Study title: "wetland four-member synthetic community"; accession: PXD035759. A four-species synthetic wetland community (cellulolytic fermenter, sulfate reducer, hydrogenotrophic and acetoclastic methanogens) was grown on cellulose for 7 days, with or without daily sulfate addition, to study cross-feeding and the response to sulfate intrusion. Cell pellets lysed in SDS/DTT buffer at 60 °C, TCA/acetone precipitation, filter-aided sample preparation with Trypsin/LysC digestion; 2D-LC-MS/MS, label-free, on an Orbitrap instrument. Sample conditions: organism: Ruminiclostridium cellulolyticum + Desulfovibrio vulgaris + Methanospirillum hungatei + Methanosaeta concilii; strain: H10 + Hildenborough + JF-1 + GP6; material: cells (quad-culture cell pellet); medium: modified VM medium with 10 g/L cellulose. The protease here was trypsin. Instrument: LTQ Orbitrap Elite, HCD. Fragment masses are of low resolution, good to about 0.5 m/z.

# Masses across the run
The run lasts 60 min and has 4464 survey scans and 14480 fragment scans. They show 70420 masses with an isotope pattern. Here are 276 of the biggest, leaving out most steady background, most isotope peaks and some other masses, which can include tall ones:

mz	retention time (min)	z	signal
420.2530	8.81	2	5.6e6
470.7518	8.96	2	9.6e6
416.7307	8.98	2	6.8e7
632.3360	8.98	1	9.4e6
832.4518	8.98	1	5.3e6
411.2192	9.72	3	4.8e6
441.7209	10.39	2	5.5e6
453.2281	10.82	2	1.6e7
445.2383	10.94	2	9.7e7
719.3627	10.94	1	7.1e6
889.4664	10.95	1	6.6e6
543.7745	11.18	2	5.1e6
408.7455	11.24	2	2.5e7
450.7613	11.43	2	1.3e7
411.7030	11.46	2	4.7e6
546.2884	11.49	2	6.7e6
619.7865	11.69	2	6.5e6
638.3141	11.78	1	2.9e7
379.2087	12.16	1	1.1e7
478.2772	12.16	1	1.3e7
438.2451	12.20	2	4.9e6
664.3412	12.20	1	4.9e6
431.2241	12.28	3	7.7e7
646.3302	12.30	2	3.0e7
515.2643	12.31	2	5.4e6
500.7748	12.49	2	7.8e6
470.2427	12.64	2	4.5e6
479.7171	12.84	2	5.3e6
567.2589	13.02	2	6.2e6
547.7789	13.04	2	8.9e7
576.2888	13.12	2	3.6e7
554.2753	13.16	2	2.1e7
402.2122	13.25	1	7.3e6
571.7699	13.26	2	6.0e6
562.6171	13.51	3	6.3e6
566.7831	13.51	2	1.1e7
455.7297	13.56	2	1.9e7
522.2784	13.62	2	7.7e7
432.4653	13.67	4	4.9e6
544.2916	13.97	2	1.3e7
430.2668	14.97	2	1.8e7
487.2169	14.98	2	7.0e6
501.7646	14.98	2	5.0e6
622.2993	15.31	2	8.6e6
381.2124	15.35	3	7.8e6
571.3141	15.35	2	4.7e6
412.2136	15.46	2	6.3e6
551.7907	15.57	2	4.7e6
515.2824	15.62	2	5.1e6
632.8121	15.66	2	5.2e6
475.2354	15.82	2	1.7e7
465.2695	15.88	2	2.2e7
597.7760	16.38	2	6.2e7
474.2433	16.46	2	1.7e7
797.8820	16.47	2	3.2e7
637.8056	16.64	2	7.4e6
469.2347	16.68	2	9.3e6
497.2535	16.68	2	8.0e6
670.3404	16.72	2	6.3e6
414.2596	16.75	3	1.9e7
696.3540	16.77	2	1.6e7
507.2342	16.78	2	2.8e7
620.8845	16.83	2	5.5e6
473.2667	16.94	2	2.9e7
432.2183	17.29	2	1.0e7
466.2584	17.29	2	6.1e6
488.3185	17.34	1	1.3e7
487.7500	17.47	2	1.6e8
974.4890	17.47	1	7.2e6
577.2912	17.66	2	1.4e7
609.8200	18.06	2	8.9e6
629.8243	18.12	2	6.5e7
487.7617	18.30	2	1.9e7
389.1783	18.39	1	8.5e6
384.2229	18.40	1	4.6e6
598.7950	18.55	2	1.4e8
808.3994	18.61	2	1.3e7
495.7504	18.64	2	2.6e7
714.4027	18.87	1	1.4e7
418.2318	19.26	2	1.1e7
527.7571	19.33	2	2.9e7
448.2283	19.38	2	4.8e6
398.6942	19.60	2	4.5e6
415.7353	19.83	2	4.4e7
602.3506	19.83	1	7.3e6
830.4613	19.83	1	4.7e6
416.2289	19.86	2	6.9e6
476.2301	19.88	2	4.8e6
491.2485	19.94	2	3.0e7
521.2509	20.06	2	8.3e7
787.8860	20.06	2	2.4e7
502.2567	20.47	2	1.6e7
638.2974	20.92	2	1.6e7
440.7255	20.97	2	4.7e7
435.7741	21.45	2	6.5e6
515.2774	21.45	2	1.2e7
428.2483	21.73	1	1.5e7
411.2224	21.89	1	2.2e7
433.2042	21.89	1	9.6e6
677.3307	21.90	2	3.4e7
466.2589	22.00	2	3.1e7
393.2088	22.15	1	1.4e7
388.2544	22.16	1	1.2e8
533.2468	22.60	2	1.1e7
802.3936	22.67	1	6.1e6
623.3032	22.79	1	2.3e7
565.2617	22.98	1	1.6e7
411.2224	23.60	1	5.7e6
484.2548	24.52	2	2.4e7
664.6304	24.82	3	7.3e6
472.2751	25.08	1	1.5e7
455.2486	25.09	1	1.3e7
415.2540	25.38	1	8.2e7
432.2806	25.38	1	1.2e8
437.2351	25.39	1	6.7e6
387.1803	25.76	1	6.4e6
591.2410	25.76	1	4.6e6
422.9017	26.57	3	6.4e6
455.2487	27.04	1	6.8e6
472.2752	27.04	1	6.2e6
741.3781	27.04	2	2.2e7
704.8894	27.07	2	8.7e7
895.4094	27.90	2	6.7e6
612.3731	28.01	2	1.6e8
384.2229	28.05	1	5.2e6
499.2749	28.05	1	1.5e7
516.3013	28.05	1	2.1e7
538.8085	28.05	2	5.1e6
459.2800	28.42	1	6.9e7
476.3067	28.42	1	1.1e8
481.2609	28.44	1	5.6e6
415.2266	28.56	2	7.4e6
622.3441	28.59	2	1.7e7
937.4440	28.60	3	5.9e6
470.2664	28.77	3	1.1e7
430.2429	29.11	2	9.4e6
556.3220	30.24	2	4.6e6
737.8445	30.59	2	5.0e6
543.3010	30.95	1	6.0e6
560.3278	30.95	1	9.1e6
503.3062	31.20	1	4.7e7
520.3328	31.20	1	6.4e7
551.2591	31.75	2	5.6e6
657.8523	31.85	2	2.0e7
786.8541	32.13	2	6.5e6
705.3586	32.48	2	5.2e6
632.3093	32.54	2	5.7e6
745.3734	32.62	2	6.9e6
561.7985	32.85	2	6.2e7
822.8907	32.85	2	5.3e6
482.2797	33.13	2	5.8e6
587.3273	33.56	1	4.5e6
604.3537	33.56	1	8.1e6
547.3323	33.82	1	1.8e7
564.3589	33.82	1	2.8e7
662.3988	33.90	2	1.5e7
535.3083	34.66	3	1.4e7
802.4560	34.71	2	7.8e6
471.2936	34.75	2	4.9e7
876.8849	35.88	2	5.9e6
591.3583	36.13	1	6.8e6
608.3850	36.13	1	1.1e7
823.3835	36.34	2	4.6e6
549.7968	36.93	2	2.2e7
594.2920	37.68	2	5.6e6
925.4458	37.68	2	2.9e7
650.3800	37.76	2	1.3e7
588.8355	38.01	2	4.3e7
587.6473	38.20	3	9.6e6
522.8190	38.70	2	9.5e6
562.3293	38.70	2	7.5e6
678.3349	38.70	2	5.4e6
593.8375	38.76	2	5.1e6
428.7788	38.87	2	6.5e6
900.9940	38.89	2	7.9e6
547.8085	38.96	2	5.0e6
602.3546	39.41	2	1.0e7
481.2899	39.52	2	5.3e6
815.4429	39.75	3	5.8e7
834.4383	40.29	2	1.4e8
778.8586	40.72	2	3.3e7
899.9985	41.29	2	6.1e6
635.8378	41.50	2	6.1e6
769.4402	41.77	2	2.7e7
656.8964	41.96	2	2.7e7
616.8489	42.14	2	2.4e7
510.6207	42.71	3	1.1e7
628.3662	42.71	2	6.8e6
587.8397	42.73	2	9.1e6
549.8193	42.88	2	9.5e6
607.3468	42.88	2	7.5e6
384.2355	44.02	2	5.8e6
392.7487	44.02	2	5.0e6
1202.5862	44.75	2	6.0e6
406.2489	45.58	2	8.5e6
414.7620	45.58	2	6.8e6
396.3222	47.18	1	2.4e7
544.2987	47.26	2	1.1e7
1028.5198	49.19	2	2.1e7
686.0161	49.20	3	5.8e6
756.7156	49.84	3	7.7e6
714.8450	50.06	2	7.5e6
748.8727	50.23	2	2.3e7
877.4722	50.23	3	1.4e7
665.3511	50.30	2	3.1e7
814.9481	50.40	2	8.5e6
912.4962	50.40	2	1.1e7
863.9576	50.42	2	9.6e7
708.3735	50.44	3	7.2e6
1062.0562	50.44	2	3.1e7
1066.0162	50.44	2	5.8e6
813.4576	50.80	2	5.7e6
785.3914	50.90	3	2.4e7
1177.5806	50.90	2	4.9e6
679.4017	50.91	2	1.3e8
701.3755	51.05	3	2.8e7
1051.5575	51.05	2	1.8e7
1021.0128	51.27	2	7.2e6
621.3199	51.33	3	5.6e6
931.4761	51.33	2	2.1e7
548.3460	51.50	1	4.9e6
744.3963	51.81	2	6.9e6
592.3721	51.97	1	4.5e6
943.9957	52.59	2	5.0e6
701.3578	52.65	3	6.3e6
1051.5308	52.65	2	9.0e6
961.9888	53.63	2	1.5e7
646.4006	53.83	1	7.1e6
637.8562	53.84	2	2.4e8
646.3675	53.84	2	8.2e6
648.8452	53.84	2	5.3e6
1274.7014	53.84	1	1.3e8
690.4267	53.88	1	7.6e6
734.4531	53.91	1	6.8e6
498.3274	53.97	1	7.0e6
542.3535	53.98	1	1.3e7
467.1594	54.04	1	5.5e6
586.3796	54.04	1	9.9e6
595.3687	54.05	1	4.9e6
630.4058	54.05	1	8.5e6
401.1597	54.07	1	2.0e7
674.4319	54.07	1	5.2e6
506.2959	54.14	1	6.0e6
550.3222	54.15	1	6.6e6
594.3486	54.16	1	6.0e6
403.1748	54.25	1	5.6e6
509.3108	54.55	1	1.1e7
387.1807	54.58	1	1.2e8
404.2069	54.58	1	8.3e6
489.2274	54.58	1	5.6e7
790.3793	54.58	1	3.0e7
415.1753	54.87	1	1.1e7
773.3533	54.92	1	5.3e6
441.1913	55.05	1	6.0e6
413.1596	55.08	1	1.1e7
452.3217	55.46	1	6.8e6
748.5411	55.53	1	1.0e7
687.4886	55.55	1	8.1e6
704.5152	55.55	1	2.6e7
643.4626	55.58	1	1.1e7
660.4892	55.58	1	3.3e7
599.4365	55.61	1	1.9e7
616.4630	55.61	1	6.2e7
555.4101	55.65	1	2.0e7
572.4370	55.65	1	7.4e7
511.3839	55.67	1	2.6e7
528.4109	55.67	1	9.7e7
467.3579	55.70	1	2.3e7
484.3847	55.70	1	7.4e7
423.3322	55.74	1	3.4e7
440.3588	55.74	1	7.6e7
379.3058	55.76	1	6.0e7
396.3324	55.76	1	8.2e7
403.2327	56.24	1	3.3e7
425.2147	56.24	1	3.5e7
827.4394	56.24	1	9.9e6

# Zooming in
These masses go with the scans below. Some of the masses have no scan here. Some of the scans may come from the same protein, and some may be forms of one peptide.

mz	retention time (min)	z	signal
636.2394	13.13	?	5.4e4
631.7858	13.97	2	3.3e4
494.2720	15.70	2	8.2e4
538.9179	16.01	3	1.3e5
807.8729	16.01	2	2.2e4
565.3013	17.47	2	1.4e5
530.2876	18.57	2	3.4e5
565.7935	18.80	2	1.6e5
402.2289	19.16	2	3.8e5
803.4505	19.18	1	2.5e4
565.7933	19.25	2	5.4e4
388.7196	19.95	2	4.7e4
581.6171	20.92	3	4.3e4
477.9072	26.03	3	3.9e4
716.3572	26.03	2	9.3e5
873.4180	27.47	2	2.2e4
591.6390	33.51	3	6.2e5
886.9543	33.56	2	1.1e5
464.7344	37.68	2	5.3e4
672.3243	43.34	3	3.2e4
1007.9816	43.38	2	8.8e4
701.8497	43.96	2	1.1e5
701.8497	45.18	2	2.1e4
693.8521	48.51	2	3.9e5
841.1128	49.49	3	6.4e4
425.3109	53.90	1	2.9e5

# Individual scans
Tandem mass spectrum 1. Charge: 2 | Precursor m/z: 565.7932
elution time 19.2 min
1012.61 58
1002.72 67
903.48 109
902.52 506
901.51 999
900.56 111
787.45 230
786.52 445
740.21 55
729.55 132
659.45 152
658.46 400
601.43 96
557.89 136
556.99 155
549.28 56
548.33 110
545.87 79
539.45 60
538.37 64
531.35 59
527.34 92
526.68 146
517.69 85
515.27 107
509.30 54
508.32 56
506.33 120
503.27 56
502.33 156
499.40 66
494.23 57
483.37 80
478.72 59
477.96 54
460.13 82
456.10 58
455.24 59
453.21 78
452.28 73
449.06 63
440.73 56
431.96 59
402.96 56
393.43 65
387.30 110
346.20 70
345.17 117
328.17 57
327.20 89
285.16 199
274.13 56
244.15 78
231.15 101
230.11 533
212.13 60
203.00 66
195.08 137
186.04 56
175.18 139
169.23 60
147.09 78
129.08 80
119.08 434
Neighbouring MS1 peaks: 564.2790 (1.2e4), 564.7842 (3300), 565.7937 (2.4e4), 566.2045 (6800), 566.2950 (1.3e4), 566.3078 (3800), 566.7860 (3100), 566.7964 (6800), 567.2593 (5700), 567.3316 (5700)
Ion assignments:
mz,ion
901.51,y9
230.11,b2
902.52,y9 isotope
786.52,y8
658.46,y6
787.45,y8 isotope
502.33,y4
556.99,prec-H2O++
659.45,y6 isotope
175.18,y1
729.55,y7
506.33,y10-H2O++
345.17,b3
387.30,y3
515.27,y10++
601.43,y5
327.20,b3-H2O
212.13,b2-H2O
455.24,b5-H2O
1012.61,y10-NH3
274.13,y2
503.27,y4 isotope
Peptide candidates: {"TQDGAGVN(+0.98)LVR": 0.98}
From: Pirin domain protein (Ccel_2756, B8I7I9)

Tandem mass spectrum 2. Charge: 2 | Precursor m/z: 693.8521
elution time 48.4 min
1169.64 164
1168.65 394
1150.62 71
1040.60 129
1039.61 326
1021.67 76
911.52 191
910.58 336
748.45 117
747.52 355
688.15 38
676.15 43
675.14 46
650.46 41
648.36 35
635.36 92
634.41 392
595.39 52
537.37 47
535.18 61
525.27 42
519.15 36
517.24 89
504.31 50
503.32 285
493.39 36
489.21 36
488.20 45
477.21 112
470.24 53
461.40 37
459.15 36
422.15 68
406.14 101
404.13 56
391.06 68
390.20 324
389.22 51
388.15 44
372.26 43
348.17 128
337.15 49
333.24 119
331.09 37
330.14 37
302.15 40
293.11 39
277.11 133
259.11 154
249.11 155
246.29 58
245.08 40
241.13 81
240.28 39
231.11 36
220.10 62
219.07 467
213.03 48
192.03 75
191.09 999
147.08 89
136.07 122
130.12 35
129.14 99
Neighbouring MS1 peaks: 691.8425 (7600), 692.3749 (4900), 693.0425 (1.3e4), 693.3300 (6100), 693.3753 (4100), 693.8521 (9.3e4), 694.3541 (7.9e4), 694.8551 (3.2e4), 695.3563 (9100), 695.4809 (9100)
Ion assignments:
mz,ion
191.09,a2
219.07,b2
1168.65,y10
634.41,y6
747.52,y7
910.58,y8
1039.61,y9
390.20,y4
503.32,y5
911.52,y8 isotope
1169.64,y10 isotope
1040.60,y9 isotope
348.17,b3
136.07,immonium Y
333.24,y3
748.45,y7 isotope
477.21,b4
129.14,y1-H2O
635.36,y6 isotope
147.08,y1
1021.67,y9-H2O
1150.62,y10-H2O
391.06,y4 isotope
246.29,y2
504.31,y5 isotope
372.26,y4-H2O
330.14,b3-H2O
459.15,b4-H2O
Peptide candidates: {"AFEEYLMLGSVK": 0.99}
From: S-layer domain protein (Ccel_2393, B8I5J0)

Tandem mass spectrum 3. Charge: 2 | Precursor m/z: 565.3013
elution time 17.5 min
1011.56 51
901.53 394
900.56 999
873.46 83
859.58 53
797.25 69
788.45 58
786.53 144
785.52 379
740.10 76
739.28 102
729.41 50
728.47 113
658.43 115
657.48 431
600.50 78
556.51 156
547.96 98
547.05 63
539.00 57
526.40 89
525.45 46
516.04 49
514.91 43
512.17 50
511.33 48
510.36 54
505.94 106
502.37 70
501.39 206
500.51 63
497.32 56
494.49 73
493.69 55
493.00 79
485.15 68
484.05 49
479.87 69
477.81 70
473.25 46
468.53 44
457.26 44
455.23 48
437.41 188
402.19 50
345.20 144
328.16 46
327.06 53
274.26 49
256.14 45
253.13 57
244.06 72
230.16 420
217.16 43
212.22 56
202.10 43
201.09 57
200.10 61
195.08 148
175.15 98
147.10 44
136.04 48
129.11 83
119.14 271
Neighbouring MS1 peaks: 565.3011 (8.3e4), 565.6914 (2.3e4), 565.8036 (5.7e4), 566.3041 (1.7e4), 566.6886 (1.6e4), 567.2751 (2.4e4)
Compared with scan 1, the neutral mass is about 0.98 Da lighter. Recurring here: scan 1's b2, b3, y1, y2 and y10++.
Ion assignments:
mz,ion
900.56,y9
657.48,y6
230.16,b2
901.53,y9 isotope
785.52,y8
501.39,y4
556.51,prec-H2O++
345.20,b3
786.53,y8 isotope
658.43,y6 isotope
728.47,y7
505.94,y10-H2O++
175.15,y1
600.50,y5
212.22,b2-H2O
1011.56,y10-NH3
402.19,b4
512.17,b6-H2O
729.41,y7 isotope
274.26,y2
455.23,b5-H2O
473.25,b5
256.14,y2-H2O
514.91,y10++
Peptide candidates: {"TQDGAGVNLVR": 0.99}
From: Pirin domain protein (Ccel_2756, B8I7I9)

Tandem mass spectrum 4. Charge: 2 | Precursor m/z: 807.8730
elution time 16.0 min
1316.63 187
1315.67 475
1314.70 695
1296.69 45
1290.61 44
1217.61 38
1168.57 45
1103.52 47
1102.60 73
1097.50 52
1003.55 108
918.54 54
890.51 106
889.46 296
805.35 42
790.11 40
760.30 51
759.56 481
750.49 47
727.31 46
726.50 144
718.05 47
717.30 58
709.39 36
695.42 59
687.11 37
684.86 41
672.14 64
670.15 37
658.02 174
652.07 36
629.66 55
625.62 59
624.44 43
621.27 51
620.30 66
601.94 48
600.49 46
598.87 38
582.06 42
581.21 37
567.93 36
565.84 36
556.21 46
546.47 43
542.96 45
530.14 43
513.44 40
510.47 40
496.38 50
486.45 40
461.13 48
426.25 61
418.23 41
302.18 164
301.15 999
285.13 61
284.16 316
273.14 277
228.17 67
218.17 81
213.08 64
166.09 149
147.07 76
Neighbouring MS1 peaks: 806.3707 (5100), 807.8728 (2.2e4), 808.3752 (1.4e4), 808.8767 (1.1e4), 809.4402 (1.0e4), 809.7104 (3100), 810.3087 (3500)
Ion assignments:
mz,ion
301.15,b2
1314.70,y13
1315.67,y13 isotope
889.46,y9
273.14,a2
658.02,y13++
726.50,b6 or y14++
1003.55,y10
890.51,y9 isotope
218.17,y2
147.07,y1
1102.60,y11
620.30,y6
1103.52,y11 isotope
1296.69,y13-H2O
805.35,b7-H2O
418.23,y4
1217.61,y12
709.39,b6-NH3
Peptide candidates: {"YHPDVNPGDTTAEAK": 0.99}
From: Chaperone protein DnaJ (dnaJ, B8I304)

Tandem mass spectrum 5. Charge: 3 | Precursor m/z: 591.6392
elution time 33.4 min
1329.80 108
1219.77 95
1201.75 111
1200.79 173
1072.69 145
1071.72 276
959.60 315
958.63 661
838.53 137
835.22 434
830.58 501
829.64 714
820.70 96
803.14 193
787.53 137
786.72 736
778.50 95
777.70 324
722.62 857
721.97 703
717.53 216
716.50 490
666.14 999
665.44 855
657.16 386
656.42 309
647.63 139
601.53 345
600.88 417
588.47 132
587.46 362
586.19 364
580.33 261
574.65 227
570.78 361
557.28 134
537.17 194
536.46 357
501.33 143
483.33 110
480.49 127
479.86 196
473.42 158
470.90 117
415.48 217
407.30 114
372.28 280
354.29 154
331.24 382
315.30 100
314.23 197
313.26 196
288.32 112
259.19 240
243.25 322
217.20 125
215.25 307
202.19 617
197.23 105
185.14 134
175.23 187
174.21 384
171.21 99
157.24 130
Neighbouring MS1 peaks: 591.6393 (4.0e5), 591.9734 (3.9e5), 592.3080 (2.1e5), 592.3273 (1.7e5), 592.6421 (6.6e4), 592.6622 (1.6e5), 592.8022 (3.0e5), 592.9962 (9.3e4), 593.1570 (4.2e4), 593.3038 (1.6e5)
Ion assignments:
mz,ion
665.44,y11++
786.72,y13++
829.64,y7
721.97,y12++
958.63,y8
202.19,b2
716.50,y6
600.88,y10++
174.21,a2
331.24,b3
587.46,y5
536.46,y9++
959.60,y8 isotope
1071.72,y9
415.48,y7++
717.53,y6 isotope
314.23,b3-NH3
479.86,y8++
313.26,b3-H2O
175.23,y1
1200.79,y10
473.42,y4
1072.69,y9 isotope
185.14,b2-NH3
588.47,y5 isotope
157.24,y1-H2O
470.90,y8-H2O++
288.32,y2
1201.75,y10 isotope
1329.80,y11
Peptide candidates: {"NSEIEEIELENGKLR": 0.99}
From: Pirin domain protein (Ccel_2756, B8I7I9)

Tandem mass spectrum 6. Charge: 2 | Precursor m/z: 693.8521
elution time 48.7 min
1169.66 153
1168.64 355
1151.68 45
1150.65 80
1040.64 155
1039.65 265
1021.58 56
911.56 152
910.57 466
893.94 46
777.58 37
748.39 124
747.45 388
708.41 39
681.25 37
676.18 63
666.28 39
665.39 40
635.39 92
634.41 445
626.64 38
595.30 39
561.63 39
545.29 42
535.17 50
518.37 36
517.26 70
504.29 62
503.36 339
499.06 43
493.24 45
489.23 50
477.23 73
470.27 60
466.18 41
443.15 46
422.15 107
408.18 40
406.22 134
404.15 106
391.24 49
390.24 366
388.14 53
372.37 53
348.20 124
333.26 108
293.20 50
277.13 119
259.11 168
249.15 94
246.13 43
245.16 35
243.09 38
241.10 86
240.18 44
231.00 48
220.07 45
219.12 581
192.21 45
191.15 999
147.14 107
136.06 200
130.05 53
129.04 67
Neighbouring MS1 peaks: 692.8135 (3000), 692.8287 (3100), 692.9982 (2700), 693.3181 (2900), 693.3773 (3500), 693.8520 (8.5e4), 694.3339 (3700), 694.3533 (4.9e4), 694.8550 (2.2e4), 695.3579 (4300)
The same precursor as scan 2 and at about the same time. Shared peaks include that scan's y3, y4, y5, y6, y7, y8, y9 and y10.
Ion assignments:
mz,ion
191.15,a2
219.12,b2
910.57,y8
634.41,y6
747.45,y7
390.24,y4
1168.64,y10
503.36,y5
1039.65,y9
136.06,immonium Y
1040.64,y9 isotope
1169.66,y10 isotope
911.56,y8 isotope
748.39,y7 isotope
348.20,b3
333.26,y3
147.14,y1
635.39,y6 isotope
1150.65,y10-H2O
477.23,b4
504.29,y5 isotope
1021.58,y9-H2O
372.37,y4-H2O
391.24,y4 isotope
246.13,y2
Peptide candidates: {"AFEEYLMLGSVK": 0.99}
From: S-layer domain protein (Ccel_2393, B8I5J0)

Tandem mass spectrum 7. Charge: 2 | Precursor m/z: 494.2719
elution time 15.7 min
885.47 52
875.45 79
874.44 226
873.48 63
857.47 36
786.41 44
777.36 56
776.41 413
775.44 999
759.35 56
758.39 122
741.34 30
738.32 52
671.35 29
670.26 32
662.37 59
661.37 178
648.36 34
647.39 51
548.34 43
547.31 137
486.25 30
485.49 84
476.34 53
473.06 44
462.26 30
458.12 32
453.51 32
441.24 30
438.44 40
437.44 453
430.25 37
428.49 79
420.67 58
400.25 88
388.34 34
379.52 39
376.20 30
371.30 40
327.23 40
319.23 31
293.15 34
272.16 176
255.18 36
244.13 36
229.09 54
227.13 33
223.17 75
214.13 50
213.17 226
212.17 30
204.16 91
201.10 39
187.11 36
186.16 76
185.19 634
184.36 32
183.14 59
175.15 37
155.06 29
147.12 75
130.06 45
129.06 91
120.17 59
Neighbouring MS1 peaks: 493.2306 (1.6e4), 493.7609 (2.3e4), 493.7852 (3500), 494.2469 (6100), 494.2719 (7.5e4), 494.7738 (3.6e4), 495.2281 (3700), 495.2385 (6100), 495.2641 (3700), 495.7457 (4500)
Ion assignments:
mz,ion
775.44,y6
185.19,a2
776.41,y6 isotope
874.44,y7
213.17,b2
661.37,y5
272.16,y2
547.31,y4
758.39,y6-NH3
400.25,y3
485.49,prec-H2O++
875.45,y7 isotope
120.17,immonium F
662.37,y5 isotope
759.35,y6-NH3 isotope
548.34,y4 isotope
327.23,b3
175.15,y1
255.18,y2-NH3
857.47,y7-NH3
441.24,b4
Peptide candidates: {"IVNNFQPR": 0.99}
From: S-layer domain protein (Ccel_2393, B8I5J0)

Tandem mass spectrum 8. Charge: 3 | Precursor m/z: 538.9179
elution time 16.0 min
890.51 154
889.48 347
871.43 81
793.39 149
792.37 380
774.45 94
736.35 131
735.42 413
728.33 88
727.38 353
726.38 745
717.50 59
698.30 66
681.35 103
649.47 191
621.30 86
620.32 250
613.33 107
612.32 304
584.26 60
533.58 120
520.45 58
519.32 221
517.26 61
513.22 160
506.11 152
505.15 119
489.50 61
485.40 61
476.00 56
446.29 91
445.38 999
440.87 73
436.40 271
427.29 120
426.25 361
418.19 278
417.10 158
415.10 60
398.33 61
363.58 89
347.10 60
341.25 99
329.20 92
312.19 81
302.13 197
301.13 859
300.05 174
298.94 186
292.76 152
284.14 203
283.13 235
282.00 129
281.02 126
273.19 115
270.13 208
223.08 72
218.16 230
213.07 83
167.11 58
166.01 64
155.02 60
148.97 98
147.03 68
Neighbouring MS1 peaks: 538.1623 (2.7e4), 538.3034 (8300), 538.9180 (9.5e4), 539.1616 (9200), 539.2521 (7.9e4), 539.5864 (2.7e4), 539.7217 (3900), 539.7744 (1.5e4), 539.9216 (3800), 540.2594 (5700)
The same neutral mass as scan 4, in a different charge state and at about the same time. The peaks in common include that scan's b2, y1, y2, y4, y6 and y9.
Ion assignments:
mz,ion
445.38,y9++
301.13,b2
726.38,b6 or y14++
792.37,y8
889.48,y9
612.32,b5
418.19,y4
436.40,y9-H2O++
620.32,y6
283.13,b2-H2O
218.16,y2
519.32,y5
513.22,b4
890.51,y9 isotope
793.39,y8 isotope
273.19,a2
613.33,b5 isotope
329.20,y3-H2O
363.58,b6++
621.30,y6 isotope
871.43,y9-H2O
440.87,b8++
147.03,y1
698.30,a6
398.33,b3
584.26,a5
347.10,y3
520.45,y5 isotope
Peptide candidates: {"YHPDVNPGDTTAEAK": 0.99}
From: Chaperone protein DnaJ (dnaJ, B8I304)

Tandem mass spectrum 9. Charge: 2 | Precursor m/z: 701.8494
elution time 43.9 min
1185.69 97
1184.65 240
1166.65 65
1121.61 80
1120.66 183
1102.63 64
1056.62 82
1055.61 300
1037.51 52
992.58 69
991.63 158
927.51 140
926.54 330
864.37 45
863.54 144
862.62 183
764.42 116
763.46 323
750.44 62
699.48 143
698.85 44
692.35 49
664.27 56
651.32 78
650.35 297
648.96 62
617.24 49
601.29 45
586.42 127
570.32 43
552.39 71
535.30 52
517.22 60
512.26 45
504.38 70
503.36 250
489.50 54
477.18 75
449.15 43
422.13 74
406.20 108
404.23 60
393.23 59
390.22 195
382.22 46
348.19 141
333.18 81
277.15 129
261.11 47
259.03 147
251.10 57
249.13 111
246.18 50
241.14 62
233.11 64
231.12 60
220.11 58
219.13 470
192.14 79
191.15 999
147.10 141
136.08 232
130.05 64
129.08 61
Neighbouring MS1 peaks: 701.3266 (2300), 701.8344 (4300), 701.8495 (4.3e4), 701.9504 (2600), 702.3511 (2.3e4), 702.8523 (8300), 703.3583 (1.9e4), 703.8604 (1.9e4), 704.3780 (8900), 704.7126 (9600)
Relative to scan 2, this peptide measures about 15.99 Da heavier. Recurring here: that scan's b2, b3, b4, y1, y2, y3, y4 and y5. Shifted by that mass: scan 2's y6 to 650.35, y7 to 763.46, y8 to 926.54, y9 to 1055.61, y10 to 1184.65.
Ion assignments:
mz,ion
191.15,a2
219.13,b2
926.54,y8
763.46,y7
1055.61,y9
650.35,y6
503.36,y5
1184.65,y10
136.08,immonium Y
390.22,y4
348.19,b3
147.10,y1
927.51,y8 isotope
764.42,y7 isotope
1185.69,y10 isotope
1056.62,y9 isotope
333.18,y3
651.32,y6 isotope
477.18,b4
504.38,y5 isotope
1166.65,y10-H2O
130.05,y1-NH3
129.08,y1-H2O
1037.51,y9-H2O
246.18,y2
382.22,y7++
449.15,a4
Peptide candidates: {"AFEEYLM(+15.99)LGSVK": 0.99}
From: S-layer domain protein (Ccel_2393, B8I5J0)

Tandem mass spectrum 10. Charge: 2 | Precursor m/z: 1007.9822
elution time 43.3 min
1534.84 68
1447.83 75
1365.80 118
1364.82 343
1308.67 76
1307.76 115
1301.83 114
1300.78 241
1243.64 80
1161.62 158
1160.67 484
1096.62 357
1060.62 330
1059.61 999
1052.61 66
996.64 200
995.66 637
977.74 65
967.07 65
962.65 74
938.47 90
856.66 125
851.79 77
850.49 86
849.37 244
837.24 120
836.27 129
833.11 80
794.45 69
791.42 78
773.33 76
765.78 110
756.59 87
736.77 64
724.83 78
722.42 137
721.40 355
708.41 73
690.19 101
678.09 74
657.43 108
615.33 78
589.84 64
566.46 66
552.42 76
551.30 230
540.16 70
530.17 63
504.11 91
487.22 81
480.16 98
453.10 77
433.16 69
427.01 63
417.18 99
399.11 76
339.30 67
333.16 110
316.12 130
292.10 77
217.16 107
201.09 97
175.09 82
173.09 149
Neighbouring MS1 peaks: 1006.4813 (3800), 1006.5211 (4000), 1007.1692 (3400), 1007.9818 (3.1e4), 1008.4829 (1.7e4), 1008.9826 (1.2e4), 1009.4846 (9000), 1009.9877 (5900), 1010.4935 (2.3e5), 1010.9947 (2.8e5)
Ion assignments:
mz,ion
1059.61,y10
1160.67,y11
721.40,y7
1364.82,y13
1060.62,y10 isotope
849.37,y8
551.30,y5
1161.62,y11 isotope
173.09,a2
722.42,y7 isotope
316.12,b3
1365.80,y13 isotope
1307.76,y12
333.16,y3
690.19,b7-H2O
417.18,b4
480.16,y4
201.09,b2
938.47,b9-H2O
756.59,y14++
175.09,y1
487.22,b5-NH3
399.11,b4-H2O
1308.67,y12 isotope
552.42,y5 isotope
1447.83,b14-NH3
962.65,y9
708.41,b7
Peptide candidates: {"SIDTSM(+15.99)GFTPLQGLAM(+15.99)GTR": 0.99}
From: Acetate kinase (ackA, B8I447)

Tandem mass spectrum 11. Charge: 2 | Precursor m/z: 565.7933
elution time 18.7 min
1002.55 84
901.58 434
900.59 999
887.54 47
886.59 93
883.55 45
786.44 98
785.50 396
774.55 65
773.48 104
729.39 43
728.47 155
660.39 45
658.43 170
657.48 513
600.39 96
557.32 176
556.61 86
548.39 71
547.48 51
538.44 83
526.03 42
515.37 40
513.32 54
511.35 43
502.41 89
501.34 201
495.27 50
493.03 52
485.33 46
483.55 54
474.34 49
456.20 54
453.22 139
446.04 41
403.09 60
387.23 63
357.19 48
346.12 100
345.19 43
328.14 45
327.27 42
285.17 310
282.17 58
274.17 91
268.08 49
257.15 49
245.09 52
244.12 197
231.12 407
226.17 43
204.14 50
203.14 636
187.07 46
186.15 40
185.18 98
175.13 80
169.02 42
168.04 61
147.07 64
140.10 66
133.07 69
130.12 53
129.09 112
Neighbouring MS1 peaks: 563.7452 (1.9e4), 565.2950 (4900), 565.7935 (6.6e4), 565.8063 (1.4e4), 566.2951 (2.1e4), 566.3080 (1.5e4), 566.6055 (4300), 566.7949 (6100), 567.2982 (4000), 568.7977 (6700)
The same precursor as scan 1 and at about the same time. A modification may sit on another residue here, which would move the fragments between the two sites. Recurring here: scan 1's y1, y2, y3 and y10++.
Ion assignments:
mz,ion
900.59,y9
203.14,a2
657.48,y6
901.58,y9 isotope
231.12,b2
785.50,y8
501.34,y4
658.43,y6 isotope
728.47,y7
346.12,b3
786.44,y8 isotope
600.39,y5
274.17,y2
502.41,y4 isotope
556.61,prec-H2O++
175.13,y1
387.23,y3
403.09,b4
456.20,b5-H2O
513.32,b6-H2O
257.15,y2-NH3
474.34,b5
883.55,y9-NH3
328.14,b3-H2O
729.39,y7 isotope
515.37,y10++
Peptide candidates: {"TQ(+0.98)DGAGVNLVR": 0.98}
From: Pirin domain protein (Ccel_2756, B8I7I9)

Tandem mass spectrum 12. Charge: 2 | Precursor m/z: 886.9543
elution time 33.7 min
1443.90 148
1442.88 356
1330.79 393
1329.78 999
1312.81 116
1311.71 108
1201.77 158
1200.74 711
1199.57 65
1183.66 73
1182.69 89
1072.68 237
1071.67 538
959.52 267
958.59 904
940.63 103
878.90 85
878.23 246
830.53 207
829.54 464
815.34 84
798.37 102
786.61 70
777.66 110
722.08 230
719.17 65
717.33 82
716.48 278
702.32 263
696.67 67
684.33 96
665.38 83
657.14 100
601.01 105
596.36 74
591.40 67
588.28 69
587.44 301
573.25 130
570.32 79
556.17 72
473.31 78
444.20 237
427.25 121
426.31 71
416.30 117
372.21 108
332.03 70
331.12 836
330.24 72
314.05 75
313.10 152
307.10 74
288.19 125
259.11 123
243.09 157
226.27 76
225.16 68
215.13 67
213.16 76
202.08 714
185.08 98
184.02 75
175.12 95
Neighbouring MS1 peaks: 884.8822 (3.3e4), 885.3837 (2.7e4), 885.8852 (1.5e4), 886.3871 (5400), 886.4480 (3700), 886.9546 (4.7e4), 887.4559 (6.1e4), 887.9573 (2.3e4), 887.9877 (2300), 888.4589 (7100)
The same neutral mass as scan 5, at another charge and at about the same time. The peaks in common include that scan's y8, y9, y10, y10++, y11, y11++, y12++ and y13++.
Ion assignments:
mz,ion
1329.78,y11
958.59,y8
331.12,b3
202.08,b2
1200.74,y10
1071.67,y9
829.54,y7
1330.79,y11 isotope
1442.88,y12
587.44,y5
716.48,y6
959.52,y8 isotope
702.32,b6
878.23,prec-H2O++
1072.68,y9 isotope
444.20,b4
722.08,y12++
830.53,y7 isotope
1201.77,y10 isotope
313.10,b3-H2O
1443.90,y12 isotope
573.25,b5
288.19,y2
427.25,b4-NH3
416.30,y3 or a4
1312.81,y11-NH3
777.66,y13-H2O++
1311.71,y11-H2O
601.01,y10++
940.63,y8-H2O
798.37,b7-NH3
185.08,b2-NH3
684.33,b6-H2O
175.12,y1
1182.69,y10-H2O
815.34,b7
665.38,y11++
717.33,y6 isotope
570.32,y5-NH3
473.31,y4
184.02,b2-H2O
556.17,b5-NH3
426.31,b4-H2O
786.61,y13++
588.28,y5 isotope
Peptide candidates: {"NSEIEEIELENGKLR": 0.99}
From: Pirin domain protein (Ccel_2756, B8I7I9)

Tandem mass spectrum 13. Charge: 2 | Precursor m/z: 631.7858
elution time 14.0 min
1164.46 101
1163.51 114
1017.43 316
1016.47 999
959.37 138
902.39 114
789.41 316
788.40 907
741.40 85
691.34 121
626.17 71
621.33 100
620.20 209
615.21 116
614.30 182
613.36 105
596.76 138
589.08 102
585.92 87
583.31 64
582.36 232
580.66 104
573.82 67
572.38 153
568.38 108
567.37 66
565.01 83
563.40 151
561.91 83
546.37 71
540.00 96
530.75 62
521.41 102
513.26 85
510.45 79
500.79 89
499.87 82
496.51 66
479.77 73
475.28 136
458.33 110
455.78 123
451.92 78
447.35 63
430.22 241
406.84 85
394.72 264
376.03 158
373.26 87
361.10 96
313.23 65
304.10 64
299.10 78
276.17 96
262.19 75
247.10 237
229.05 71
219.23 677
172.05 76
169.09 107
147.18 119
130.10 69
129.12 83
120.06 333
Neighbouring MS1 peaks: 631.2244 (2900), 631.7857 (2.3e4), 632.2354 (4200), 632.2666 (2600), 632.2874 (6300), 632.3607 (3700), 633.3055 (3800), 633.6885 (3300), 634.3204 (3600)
Ion assignments:
mz,ion
1016.47,y11
788.40,y8
219.23,a2
120.06,immonium F
789.41,y8 isotope
1017.43,y11 isotope
394.72,y8++
247.10,b2
582.36,y12++
620.20,y6
572.38,b6
563.40,y5
959.37,y10
475.28,b5
691.34,y7
147.18,y1
902.39,y9
1163.51,y12
458.33,b5-NH3
1164.46,y12 isotope
621.33,y6 isotope
361.10,b4
276.17,y2 or a3
373.26,y3-H2O
129.12,y1-H2O
499.87,y11-H2O++
451.92,y9++
546.37,y5-NH3
229.05,b2-H2O
304.10,b3
447.35,a5
Peptide candidates: {"VFGGNPAGGDDEK": 0.99}
From: CBS domain containing protein (Ccel_0252, B8I559)

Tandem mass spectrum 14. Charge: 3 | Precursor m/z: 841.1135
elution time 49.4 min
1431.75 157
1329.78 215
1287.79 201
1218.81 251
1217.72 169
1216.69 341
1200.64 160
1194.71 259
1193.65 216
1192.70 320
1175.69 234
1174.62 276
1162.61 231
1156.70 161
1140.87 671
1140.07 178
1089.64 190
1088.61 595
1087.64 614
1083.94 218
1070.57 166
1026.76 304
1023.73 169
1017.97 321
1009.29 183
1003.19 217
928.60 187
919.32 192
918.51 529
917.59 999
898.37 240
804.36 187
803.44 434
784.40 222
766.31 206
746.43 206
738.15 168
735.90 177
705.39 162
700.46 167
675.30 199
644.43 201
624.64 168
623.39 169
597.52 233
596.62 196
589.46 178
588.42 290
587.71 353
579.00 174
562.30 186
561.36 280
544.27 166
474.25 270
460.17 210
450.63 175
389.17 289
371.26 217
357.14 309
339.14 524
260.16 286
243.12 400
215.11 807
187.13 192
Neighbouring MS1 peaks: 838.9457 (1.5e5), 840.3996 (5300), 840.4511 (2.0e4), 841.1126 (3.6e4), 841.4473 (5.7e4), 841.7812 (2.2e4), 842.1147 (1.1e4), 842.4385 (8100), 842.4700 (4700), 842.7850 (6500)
Ion assignments:
mz,ion
917.59,y8
215.11,a2
1087.64,y10
918.51,y8 isotope
339.14,b3-H2O
803.44,y7
243.12,b2
1216.69,y11
1192.70,b11
357.14,b3
1026.76,y19++
389.17,y3
260.16,y2
561.36,y5
1174.62,b11-H2O
898.37,y16++
1175.69,b11-H2O isotope
371.26,y3-H2O
1193.65,b11 isotope
1329.78,y12
460.17,y4
746.43,b14++
644.43,b12-H2O++
804.36,y7 isotope
1140.07,y21++
1217.72,y11 isotope
544.27,y5-NH3 or y10++
1070.57,y10-NH3
Peptide candidates: {"ELNLSGIHNLTIEGINNQTAEIK": 0.99}
From: S-layer domain protein (Ccel_2393, B8I5J0)

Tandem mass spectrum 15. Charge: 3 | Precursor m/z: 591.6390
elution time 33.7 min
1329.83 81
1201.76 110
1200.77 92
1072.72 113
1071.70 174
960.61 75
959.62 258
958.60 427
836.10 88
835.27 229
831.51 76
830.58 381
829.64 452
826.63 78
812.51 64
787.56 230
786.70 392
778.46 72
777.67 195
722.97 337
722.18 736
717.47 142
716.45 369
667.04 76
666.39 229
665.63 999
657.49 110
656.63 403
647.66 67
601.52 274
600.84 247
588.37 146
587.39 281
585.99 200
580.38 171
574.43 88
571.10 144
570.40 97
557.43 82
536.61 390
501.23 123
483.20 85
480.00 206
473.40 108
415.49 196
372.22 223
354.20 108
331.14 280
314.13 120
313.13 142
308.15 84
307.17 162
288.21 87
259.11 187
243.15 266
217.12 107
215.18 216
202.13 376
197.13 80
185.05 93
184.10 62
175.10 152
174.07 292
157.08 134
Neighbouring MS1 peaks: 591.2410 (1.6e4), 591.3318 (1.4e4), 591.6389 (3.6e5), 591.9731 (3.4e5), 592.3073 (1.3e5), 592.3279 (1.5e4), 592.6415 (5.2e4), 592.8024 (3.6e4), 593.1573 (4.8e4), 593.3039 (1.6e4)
Same precursor as scan 5 and at about the same time. The peaks in common include that scan's y9, y9++, y10, y10++, y11, y11++, y12++ and y13++.
Ion assignments:
mz,ion
665.63,y11++
722.18,y12++
829.64,y7
958.60,y8
656.63,y11-H2O++
786.70,y13++
536.61,y9++
202.13,b2
716.45,y6
174.07,a2
587.39,y5
331.14,b3
959.62,y8 isotope
600.84,y10++
480.00,y8++
585.99,prec-H2O+++
415.49,y7++
1071.70,y9
313.13,b3-H2O
717.47,y6 isotope
1072.72,y9 isotope
473.40,y4
570.40,y5-NH3
185.05,b2-NH3
1200.77,y10
288.21,y2
1329.83,y11
812.51,y7-NH3
184.10,b2-H2O
Peptide candidates: {"NSEIEEIELENGKLR": 0.99}
From: Pirin domain protein (Ccel_2756, B8I7I9)

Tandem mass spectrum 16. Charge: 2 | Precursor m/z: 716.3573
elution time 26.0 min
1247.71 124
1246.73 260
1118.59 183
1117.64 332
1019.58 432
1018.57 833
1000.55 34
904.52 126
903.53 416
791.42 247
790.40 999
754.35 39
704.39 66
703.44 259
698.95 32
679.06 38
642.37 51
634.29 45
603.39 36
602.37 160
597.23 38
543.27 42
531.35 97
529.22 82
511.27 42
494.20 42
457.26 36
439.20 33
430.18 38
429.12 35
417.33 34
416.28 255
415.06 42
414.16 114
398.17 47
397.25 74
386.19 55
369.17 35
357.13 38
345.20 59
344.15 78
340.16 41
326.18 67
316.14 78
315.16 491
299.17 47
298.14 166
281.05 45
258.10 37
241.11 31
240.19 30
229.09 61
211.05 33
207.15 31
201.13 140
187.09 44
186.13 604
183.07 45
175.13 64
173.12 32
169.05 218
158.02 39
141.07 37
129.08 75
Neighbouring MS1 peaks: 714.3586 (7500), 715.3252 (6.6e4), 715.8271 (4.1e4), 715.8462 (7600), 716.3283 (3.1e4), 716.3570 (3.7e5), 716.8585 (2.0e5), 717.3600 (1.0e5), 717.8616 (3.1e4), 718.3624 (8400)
Ion assignments:
mz,ion
790.40,y8
1018.57,y10
186.13,b2
315.16,b3
1019.58,y10 isotope
903.53,y9
1117.64,y11
1246.73,y12
703.44,y7
416.28,y4
791.42,y8 isotope
169.05,b2-NH3
1118.59,y11 isotope
298.14,b3-NH3
602.37,y6
904.52,y9 isotope
1247.71,y12 isotope
414.16,b4
531.35,y5
529.22,b5
397.25,b4-NH3
704.39,y7 isotope
175.13,y1
386.19,a4
642.37,b6
511.27,b5-H2O
415.06,b4 isotope
603.39,y6 isotope
417.33,y4 isotope
1000.55,y10-H2O
Peptide candidates: {"GQEVDISTADAAVR": 0.99}
From: Acetate kinase (ackA, B8I447)

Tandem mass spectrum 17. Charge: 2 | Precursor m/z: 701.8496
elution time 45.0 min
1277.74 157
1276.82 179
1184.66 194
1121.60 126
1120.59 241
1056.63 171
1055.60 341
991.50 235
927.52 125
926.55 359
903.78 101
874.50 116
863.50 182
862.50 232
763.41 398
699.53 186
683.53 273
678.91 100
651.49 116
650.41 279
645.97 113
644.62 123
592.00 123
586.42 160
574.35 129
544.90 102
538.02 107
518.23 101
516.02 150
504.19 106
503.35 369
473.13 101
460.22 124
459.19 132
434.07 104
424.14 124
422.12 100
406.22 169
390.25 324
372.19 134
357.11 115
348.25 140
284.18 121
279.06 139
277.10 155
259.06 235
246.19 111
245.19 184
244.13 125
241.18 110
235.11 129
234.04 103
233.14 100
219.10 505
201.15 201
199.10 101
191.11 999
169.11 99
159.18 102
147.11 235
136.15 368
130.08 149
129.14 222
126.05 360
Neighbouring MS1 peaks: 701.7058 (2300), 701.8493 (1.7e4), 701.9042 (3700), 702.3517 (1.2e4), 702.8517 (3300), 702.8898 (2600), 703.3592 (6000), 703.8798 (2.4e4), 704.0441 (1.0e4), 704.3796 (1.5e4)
Same precursor as scan 9. Shared peaks include scan 9's y2, y4, y5, y6, y7, y8, y9 and y10.
Ion assignments:
mz,ion
191.11,a2
219.10,b2
763.41,y7
503.35,y5
136.15,immonium Y
926.55,y8
1055.60,y9
390.25,y4
650.41,y6
147.11,y1
129.14,y1-H2O
201.15,b2-H2O
1184.66,y10
1056.63,y9 isotope
348.25,b3
459.19,b4-H2O
927.52,y8 isotope
651.49,y6 isotope
246.19,y2
504.19,y5 isotope
Peptide candidates: {"AFEEYLM(+15.99)LGSVK": 0.99}
From: S-layer domain protein (Ccel_2393, B8I5J0)

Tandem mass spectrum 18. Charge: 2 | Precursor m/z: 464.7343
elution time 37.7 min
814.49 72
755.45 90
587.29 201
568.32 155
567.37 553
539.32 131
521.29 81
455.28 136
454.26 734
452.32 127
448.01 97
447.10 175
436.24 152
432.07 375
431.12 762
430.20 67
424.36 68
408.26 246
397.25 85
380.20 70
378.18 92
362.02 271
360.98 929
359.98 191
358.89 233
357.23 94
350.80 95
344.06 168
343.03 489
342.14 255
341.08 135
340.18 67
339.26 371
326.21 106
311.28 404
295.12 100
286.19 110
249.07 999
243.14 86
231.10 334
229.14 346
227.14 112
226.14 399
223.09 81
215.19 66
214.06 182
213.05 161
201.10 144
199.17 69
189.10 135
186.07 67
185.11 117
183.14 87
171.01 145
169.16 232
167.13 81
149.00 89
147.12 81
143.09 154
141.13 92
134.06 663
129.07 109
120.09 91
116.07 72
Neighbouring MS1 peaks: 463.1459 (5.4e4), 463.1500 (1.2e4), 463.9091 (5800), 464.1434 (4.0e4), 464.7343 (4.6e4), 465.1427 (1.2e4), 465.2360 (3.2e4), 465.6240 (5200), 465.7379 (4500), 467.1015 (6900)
Ion assignments:
mz,ion
249.07,y2
134.06,y1
567.37,b6
229.14,b2
231.10,y2-H2O
342.14,b3
587.29,y6
568.32,b6 isotope
201.10,a2
116.07,y1-H2O
Peptide candidates: {"IDIPAGIDD": 0.99}
From: Chaperone protein DnaJ (dnaJ, B8I304)

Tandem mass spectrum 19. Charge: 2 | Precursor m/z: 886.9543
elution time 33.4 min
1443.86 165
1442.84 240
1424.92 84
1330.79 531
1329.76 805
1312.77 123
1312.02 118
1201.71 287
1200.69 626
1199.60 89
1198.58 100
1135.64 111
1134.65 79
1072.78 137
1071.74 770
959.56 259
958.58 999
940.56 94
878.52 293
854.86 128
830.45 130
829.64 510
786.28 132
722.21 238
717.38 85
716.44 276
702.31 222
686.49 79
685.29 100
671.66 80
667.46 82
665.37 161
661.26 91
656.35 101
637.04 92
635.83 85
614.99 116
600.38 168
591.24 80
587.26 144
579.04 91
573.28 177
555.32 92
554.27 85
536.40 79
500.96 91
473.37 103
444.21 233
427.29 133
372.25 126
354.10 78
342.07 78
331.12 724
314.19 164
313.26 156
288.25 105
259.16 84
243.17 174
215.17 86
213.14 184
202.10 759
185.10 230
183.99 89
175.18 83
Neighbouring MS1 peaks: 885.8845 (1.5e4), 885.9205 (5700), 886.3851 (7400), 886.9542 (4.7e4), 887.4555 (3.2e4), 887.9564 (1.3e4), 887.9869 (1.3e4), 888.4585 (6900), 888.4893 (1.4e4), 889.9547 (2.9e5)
Same precursor as scan 12 and at about the same time. Shared peaks include that scan's y7, y8, y9, y10, y11, y11++, y12 and y12++.
Ion assignments:
mz,ion
958.58,y8
1329.76,y11
1071.74,y9
202.10,b2
331.12,b3
1200.69,y10
1330.79,y11 isotope
829.64,y7
1201.71,y10 isotope
716.44,y6
959.56,y8 isotope
1442.84,y12
722.21,y12++
444.21,b4
185.10,b2-NH3
702.31,b6
573.28,b5
1443.86,y12 isotope
314.19,b3-NH3
665.37,y11++
587.26,y5
1072.78,y9 isotope
427.29,b4-NH3
830.45,y7 isotope
288.25,y2
473.37,y4
685.29,b6-NH3
940.56,y8-H2O
555.32,b5-H2O
717.38,y6 isotope
175.18,y1
536.40,y9++
Peptide candidates: {"NSEIEEIELENGKLR": 0.99}
From: Pirin domain protein (Ccel_2756, B8I7I9)

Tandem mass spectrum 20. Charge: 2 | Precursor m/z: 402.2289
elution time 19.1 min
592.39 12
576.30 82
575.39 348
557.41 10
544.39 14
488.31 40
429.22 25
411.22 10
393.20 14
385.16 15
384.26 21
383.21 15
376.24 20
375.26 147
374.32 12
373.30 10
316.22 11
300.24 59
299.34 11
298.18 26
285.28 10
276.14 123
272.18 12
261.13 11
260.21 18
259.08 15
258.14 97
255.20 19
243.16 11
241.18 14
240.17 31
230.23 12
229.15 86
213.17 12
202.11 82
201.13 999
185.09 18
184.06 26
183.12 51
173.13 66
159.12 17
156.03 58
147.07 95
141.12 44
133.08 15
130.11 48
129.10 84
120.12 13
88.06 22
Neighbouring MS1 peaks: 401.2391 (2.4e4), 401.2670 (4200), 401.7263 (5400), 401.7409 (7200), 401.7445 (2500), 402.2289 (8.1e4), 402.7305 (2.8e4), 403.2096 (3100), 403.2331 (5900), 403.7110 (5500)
Ion assignments:
mz,ion
201.13,a2
575.39,y5
375.26,y3
276.14,y2
258.14,y2-H2O
147.07,y1
229.15,b2
129.10,y1-H2O
576.30,y5 isotope
488.31,y4
298.18,b3-H2O
429.22,b4
88.06,a1
376.24,y3 isotope
Peptide candidates: {"DISIVEK": 0.85}
From: Extracellular solute-binding protein family 3 (Ccel_0885, B8I8M4)

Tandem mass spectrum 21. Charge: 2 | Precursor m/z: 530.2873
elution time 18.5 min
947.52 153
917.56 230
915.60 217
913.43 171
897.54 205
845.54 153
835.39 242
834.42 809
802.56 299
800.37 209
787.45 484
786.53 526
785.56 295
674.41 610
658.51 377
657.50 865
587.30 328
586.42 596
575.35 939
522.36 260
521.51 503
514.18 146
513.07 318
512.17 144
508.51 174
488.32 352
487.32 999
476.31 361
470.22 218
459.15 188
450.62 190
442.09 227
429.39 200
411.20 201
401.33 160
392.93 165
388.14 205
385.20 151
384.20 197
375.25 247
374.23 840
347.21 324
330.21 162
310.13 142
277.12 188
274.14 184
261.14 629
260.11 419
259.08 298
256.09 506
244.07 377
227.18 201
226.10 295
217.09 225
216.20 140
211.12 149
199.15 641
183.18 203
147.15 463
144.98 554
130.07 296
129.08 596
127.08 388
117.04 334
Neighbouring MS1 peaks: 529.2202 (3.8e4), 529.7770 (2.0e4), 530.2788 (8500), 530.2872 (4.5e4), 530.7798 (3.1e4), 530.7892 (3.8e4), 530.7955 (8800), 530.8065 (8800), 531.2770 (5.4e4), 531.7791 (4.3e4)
Ion assignments:
mz,ion
487.32,y4
657.50,y6
374.23,y3
261.14,y2
129.08,y1-H2O
586.42,y5
144.98,b2
786.53,y7
256.09,b3-H2O
521.51,prec-H2O++
147.15,y1
127.08,b2-H2O
658.51,y6 isotope
488.32,y4 isotope
117.04,a2
375.25,y3 isotope
915.60,y8
897.54,y8-H2O
274.14,b3
913.43,b9
Peptide candidates: {"GSEEAVILNK": 0.99}
From: Acetate kinase (ackA, B8I447)

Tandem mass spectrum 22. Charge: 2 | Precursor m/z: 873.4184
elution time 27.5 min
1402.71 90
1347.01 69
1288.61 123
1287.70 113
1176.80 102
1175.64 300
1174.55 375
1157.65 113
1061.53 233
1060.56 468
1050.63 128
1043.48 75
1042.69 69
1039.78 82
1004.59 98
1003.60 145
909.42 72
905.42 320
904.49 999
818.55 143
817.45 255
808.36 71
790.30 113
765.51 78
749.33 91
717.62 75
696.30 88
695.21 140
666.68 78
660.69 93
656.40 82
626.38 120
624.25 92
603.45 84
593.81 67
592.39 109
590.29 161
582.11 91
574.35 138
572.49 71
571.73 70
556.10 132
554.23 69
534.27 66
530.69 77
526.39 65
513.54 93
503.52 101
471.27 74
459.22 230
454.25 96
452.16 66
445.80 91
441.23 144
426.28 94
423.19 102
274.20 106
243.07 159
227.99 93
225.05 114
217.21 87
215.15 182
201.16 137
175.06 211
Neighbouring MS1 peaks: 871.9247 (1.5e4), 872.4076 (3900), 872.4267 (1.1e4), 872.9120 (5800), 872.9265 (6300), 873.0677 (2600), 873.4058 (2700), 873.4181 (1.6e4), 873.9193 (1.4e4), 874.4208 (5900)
Ion assignments:
mz,ion
904.49,y8
1060.56,y10
1174.55,y11
905.42,y8 isotope
1175.64,y11 isotope
817.45,y7
1061.53,y10 isotope
459.22,b4
175.06,y1
215.15,a2
243.07,b2
1003.60,y9
441.23,b4-H2O
818.55,y7 isotope
1287.70,y12
274.20,y2
1004.59,y9 isotope
1402.71,y13
530.69,y10++
1043.48,y10-NH3
572.49,b5
554.23,b5-H2O
Peptide candidates: {"ELTDLNGVSGNENEVR": 0.99}
From: Peptidase M42 family protein (Ccel_1761, B8I2W9)

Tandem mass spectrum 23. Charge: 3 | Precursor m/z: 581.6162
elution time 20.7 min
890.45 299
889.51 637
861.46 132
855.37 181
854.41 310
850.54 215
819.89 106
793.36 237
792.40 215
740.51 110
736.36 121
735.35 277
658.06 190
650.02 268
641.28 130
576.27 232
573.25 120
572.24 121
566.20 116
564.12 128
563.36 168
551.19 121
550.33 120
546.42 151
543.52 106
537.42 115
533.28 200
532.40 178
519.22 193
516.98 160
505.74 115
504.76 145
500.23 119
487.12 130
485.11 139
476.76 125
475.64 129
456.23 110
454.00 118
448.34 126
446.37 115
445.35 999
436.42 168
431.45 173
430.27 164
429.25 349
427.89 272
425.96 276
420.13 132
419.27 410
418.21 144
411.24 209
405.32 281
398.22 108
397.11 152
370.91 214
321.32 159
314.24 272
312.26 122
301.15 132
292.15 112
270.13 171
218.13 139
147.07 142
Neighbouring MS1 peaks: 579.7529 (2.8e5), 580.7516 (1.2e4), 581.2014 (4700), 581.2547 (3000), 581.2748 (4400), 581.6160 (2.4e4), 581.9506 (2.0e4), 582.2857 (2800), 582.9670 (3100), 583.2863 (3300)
Relative to scan 8, this peptide measures about 128.09 Da heavier. Shared peaks include scan 8's y1, y2, y4, y5, y8, y9 and y9++. Moved by the same mass, divided by the ion's charge: scan 8's b2 to 429.25 (b3 here), b4 to 641.28 (b5 here), b6++ to 427.89 (b7++ here), b8++ to 504.76 (b9++ here).
Ion assignments:
mz,ion
445.35,y9++
889.51,y9
429.25,b3
854.41,b7
890.45,y9 isotope
735.35,y7
427.89,b7++
792.40,y8
370.91,b6++
411.24,b3-H2O
519.22,y5
658.06,y13++
855.37,b7 isotope
321.32,b5++
504.76,b9++
418.21,y4
147.07,y1
218.13,y2
641.28,b5
736.36,y7 isotope
292.15,b2
Peptide candidates: {"KYHPDVNPGDTTAEAK": 0.99}
From: Chaperone protein DnaJ (dnaJ, B8I304)

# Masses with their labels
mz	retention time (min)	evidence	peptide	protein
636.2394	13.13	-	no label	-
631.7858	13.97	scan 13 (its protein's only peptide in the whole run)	VFGGNPAGGDDEK	CBS domain containing protein (B8I559) (rests on one peptide)
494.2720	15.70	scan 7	IVNNFQPR	S-layer domain protein (B8I5J0)
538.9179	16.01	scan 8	YHPDVNPGDTTAEAK	dnaJ
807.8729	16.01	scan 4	YHPDVNPGDTTAEAK	dnaJ
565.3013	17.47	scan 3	TQDGAGVNLVR	Pirin domain protein (B8I7I9)
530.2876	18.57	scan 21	GSEEAVILNK	ackA
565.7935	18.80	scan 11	TQ(+0.98)DGAGVNLVR	Pirin domain protein (B8I7I9)
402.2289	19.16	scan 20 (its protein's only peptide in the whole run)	DISIVEK	Extracellular solute-binding protein family 3 (B8I8M4) (rests on one peptide)
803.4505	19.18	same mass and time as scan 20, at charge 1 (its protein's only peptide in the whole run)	DISIVEK	Extracellular solute-binding protein family 3 (B8I8M4) (rests on one peptide)
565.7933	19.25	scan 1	TQDGAGVN(+0.98)LVR	Pirin domain protein (B8I7I9)
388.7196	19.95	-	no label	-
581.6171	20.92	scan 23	KYHPDVNPGDTTAEAK	dnaJ
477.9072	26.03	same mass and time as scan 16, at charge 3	GQEVDISTADAAVR	ackA
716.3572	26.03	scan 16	GQEVDISTADAAVR	ackA
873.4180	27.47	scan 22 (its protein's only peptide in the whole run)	ELTDLNGVSGNENEVR	Peptidase M42 family protein (B8I2W9) (rests on one peptide)
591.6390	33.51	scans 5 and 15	NSEIEEIELENGKLR	Pirin domain protein (B8I7I9)
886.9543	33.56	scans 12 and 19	NSEIEEIELENGKLR	Pirin domain protein (B8I7I9)
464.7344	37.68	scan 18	IDIPAGIDD	dnaJ
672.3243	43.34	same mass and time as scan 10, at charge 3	SIDTSM(+15.99)GFTPLQGLAM(+15.99)GTR	ackA
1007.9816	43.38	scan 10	SIDTSM(+15.99)GFTPLQGLAM(+15.99)GTR	ackA
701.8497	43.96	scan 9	AFEEYLM(+15.99)LGSVK	S-layer domain protein (B8I5J0)
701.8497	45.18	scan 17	AFEEYLM(+15.99)LGSVK	S-layer domain protein (B8I5J0)
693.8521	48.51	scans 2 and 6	AFEEYLMLGSVK	S-layer domain protein (B8I5J0)
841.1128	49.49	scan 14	ELNLSGIHNLTIEGINNQTAEIK	S-layer domain protein (B8I5J0)
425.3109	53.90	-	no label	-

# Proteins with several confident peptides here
- Scans 1, 3, 5, 11, 12, 15 and 19: 2 peptides of Pirin domain protein (Ccel_2756, B8I7I9). These scans cover residues 14-24 and 137-151 of its 279 residues.
- Scans 2, 6, 7, 9, 14 and 17: 3 peptides of S-layer domain protein (Ccel_2393, B8I5J0). These scans cover residues 162-173, 283-305 and 455-462 of its 522 residues.
- Scans 4, 8, 18 and 23: 3 peptides of Chaperone protein DnaJ (dnaJ, B8I304). These scans cover residues 32-47 and 225-233 of its 379 residues.
- Scans 10, 16 and 21: 3 peptides of Acetate kinase (ackA, B8I447). These scans cover residues 46-55, 223-241 and 363-376 of its 397 residues.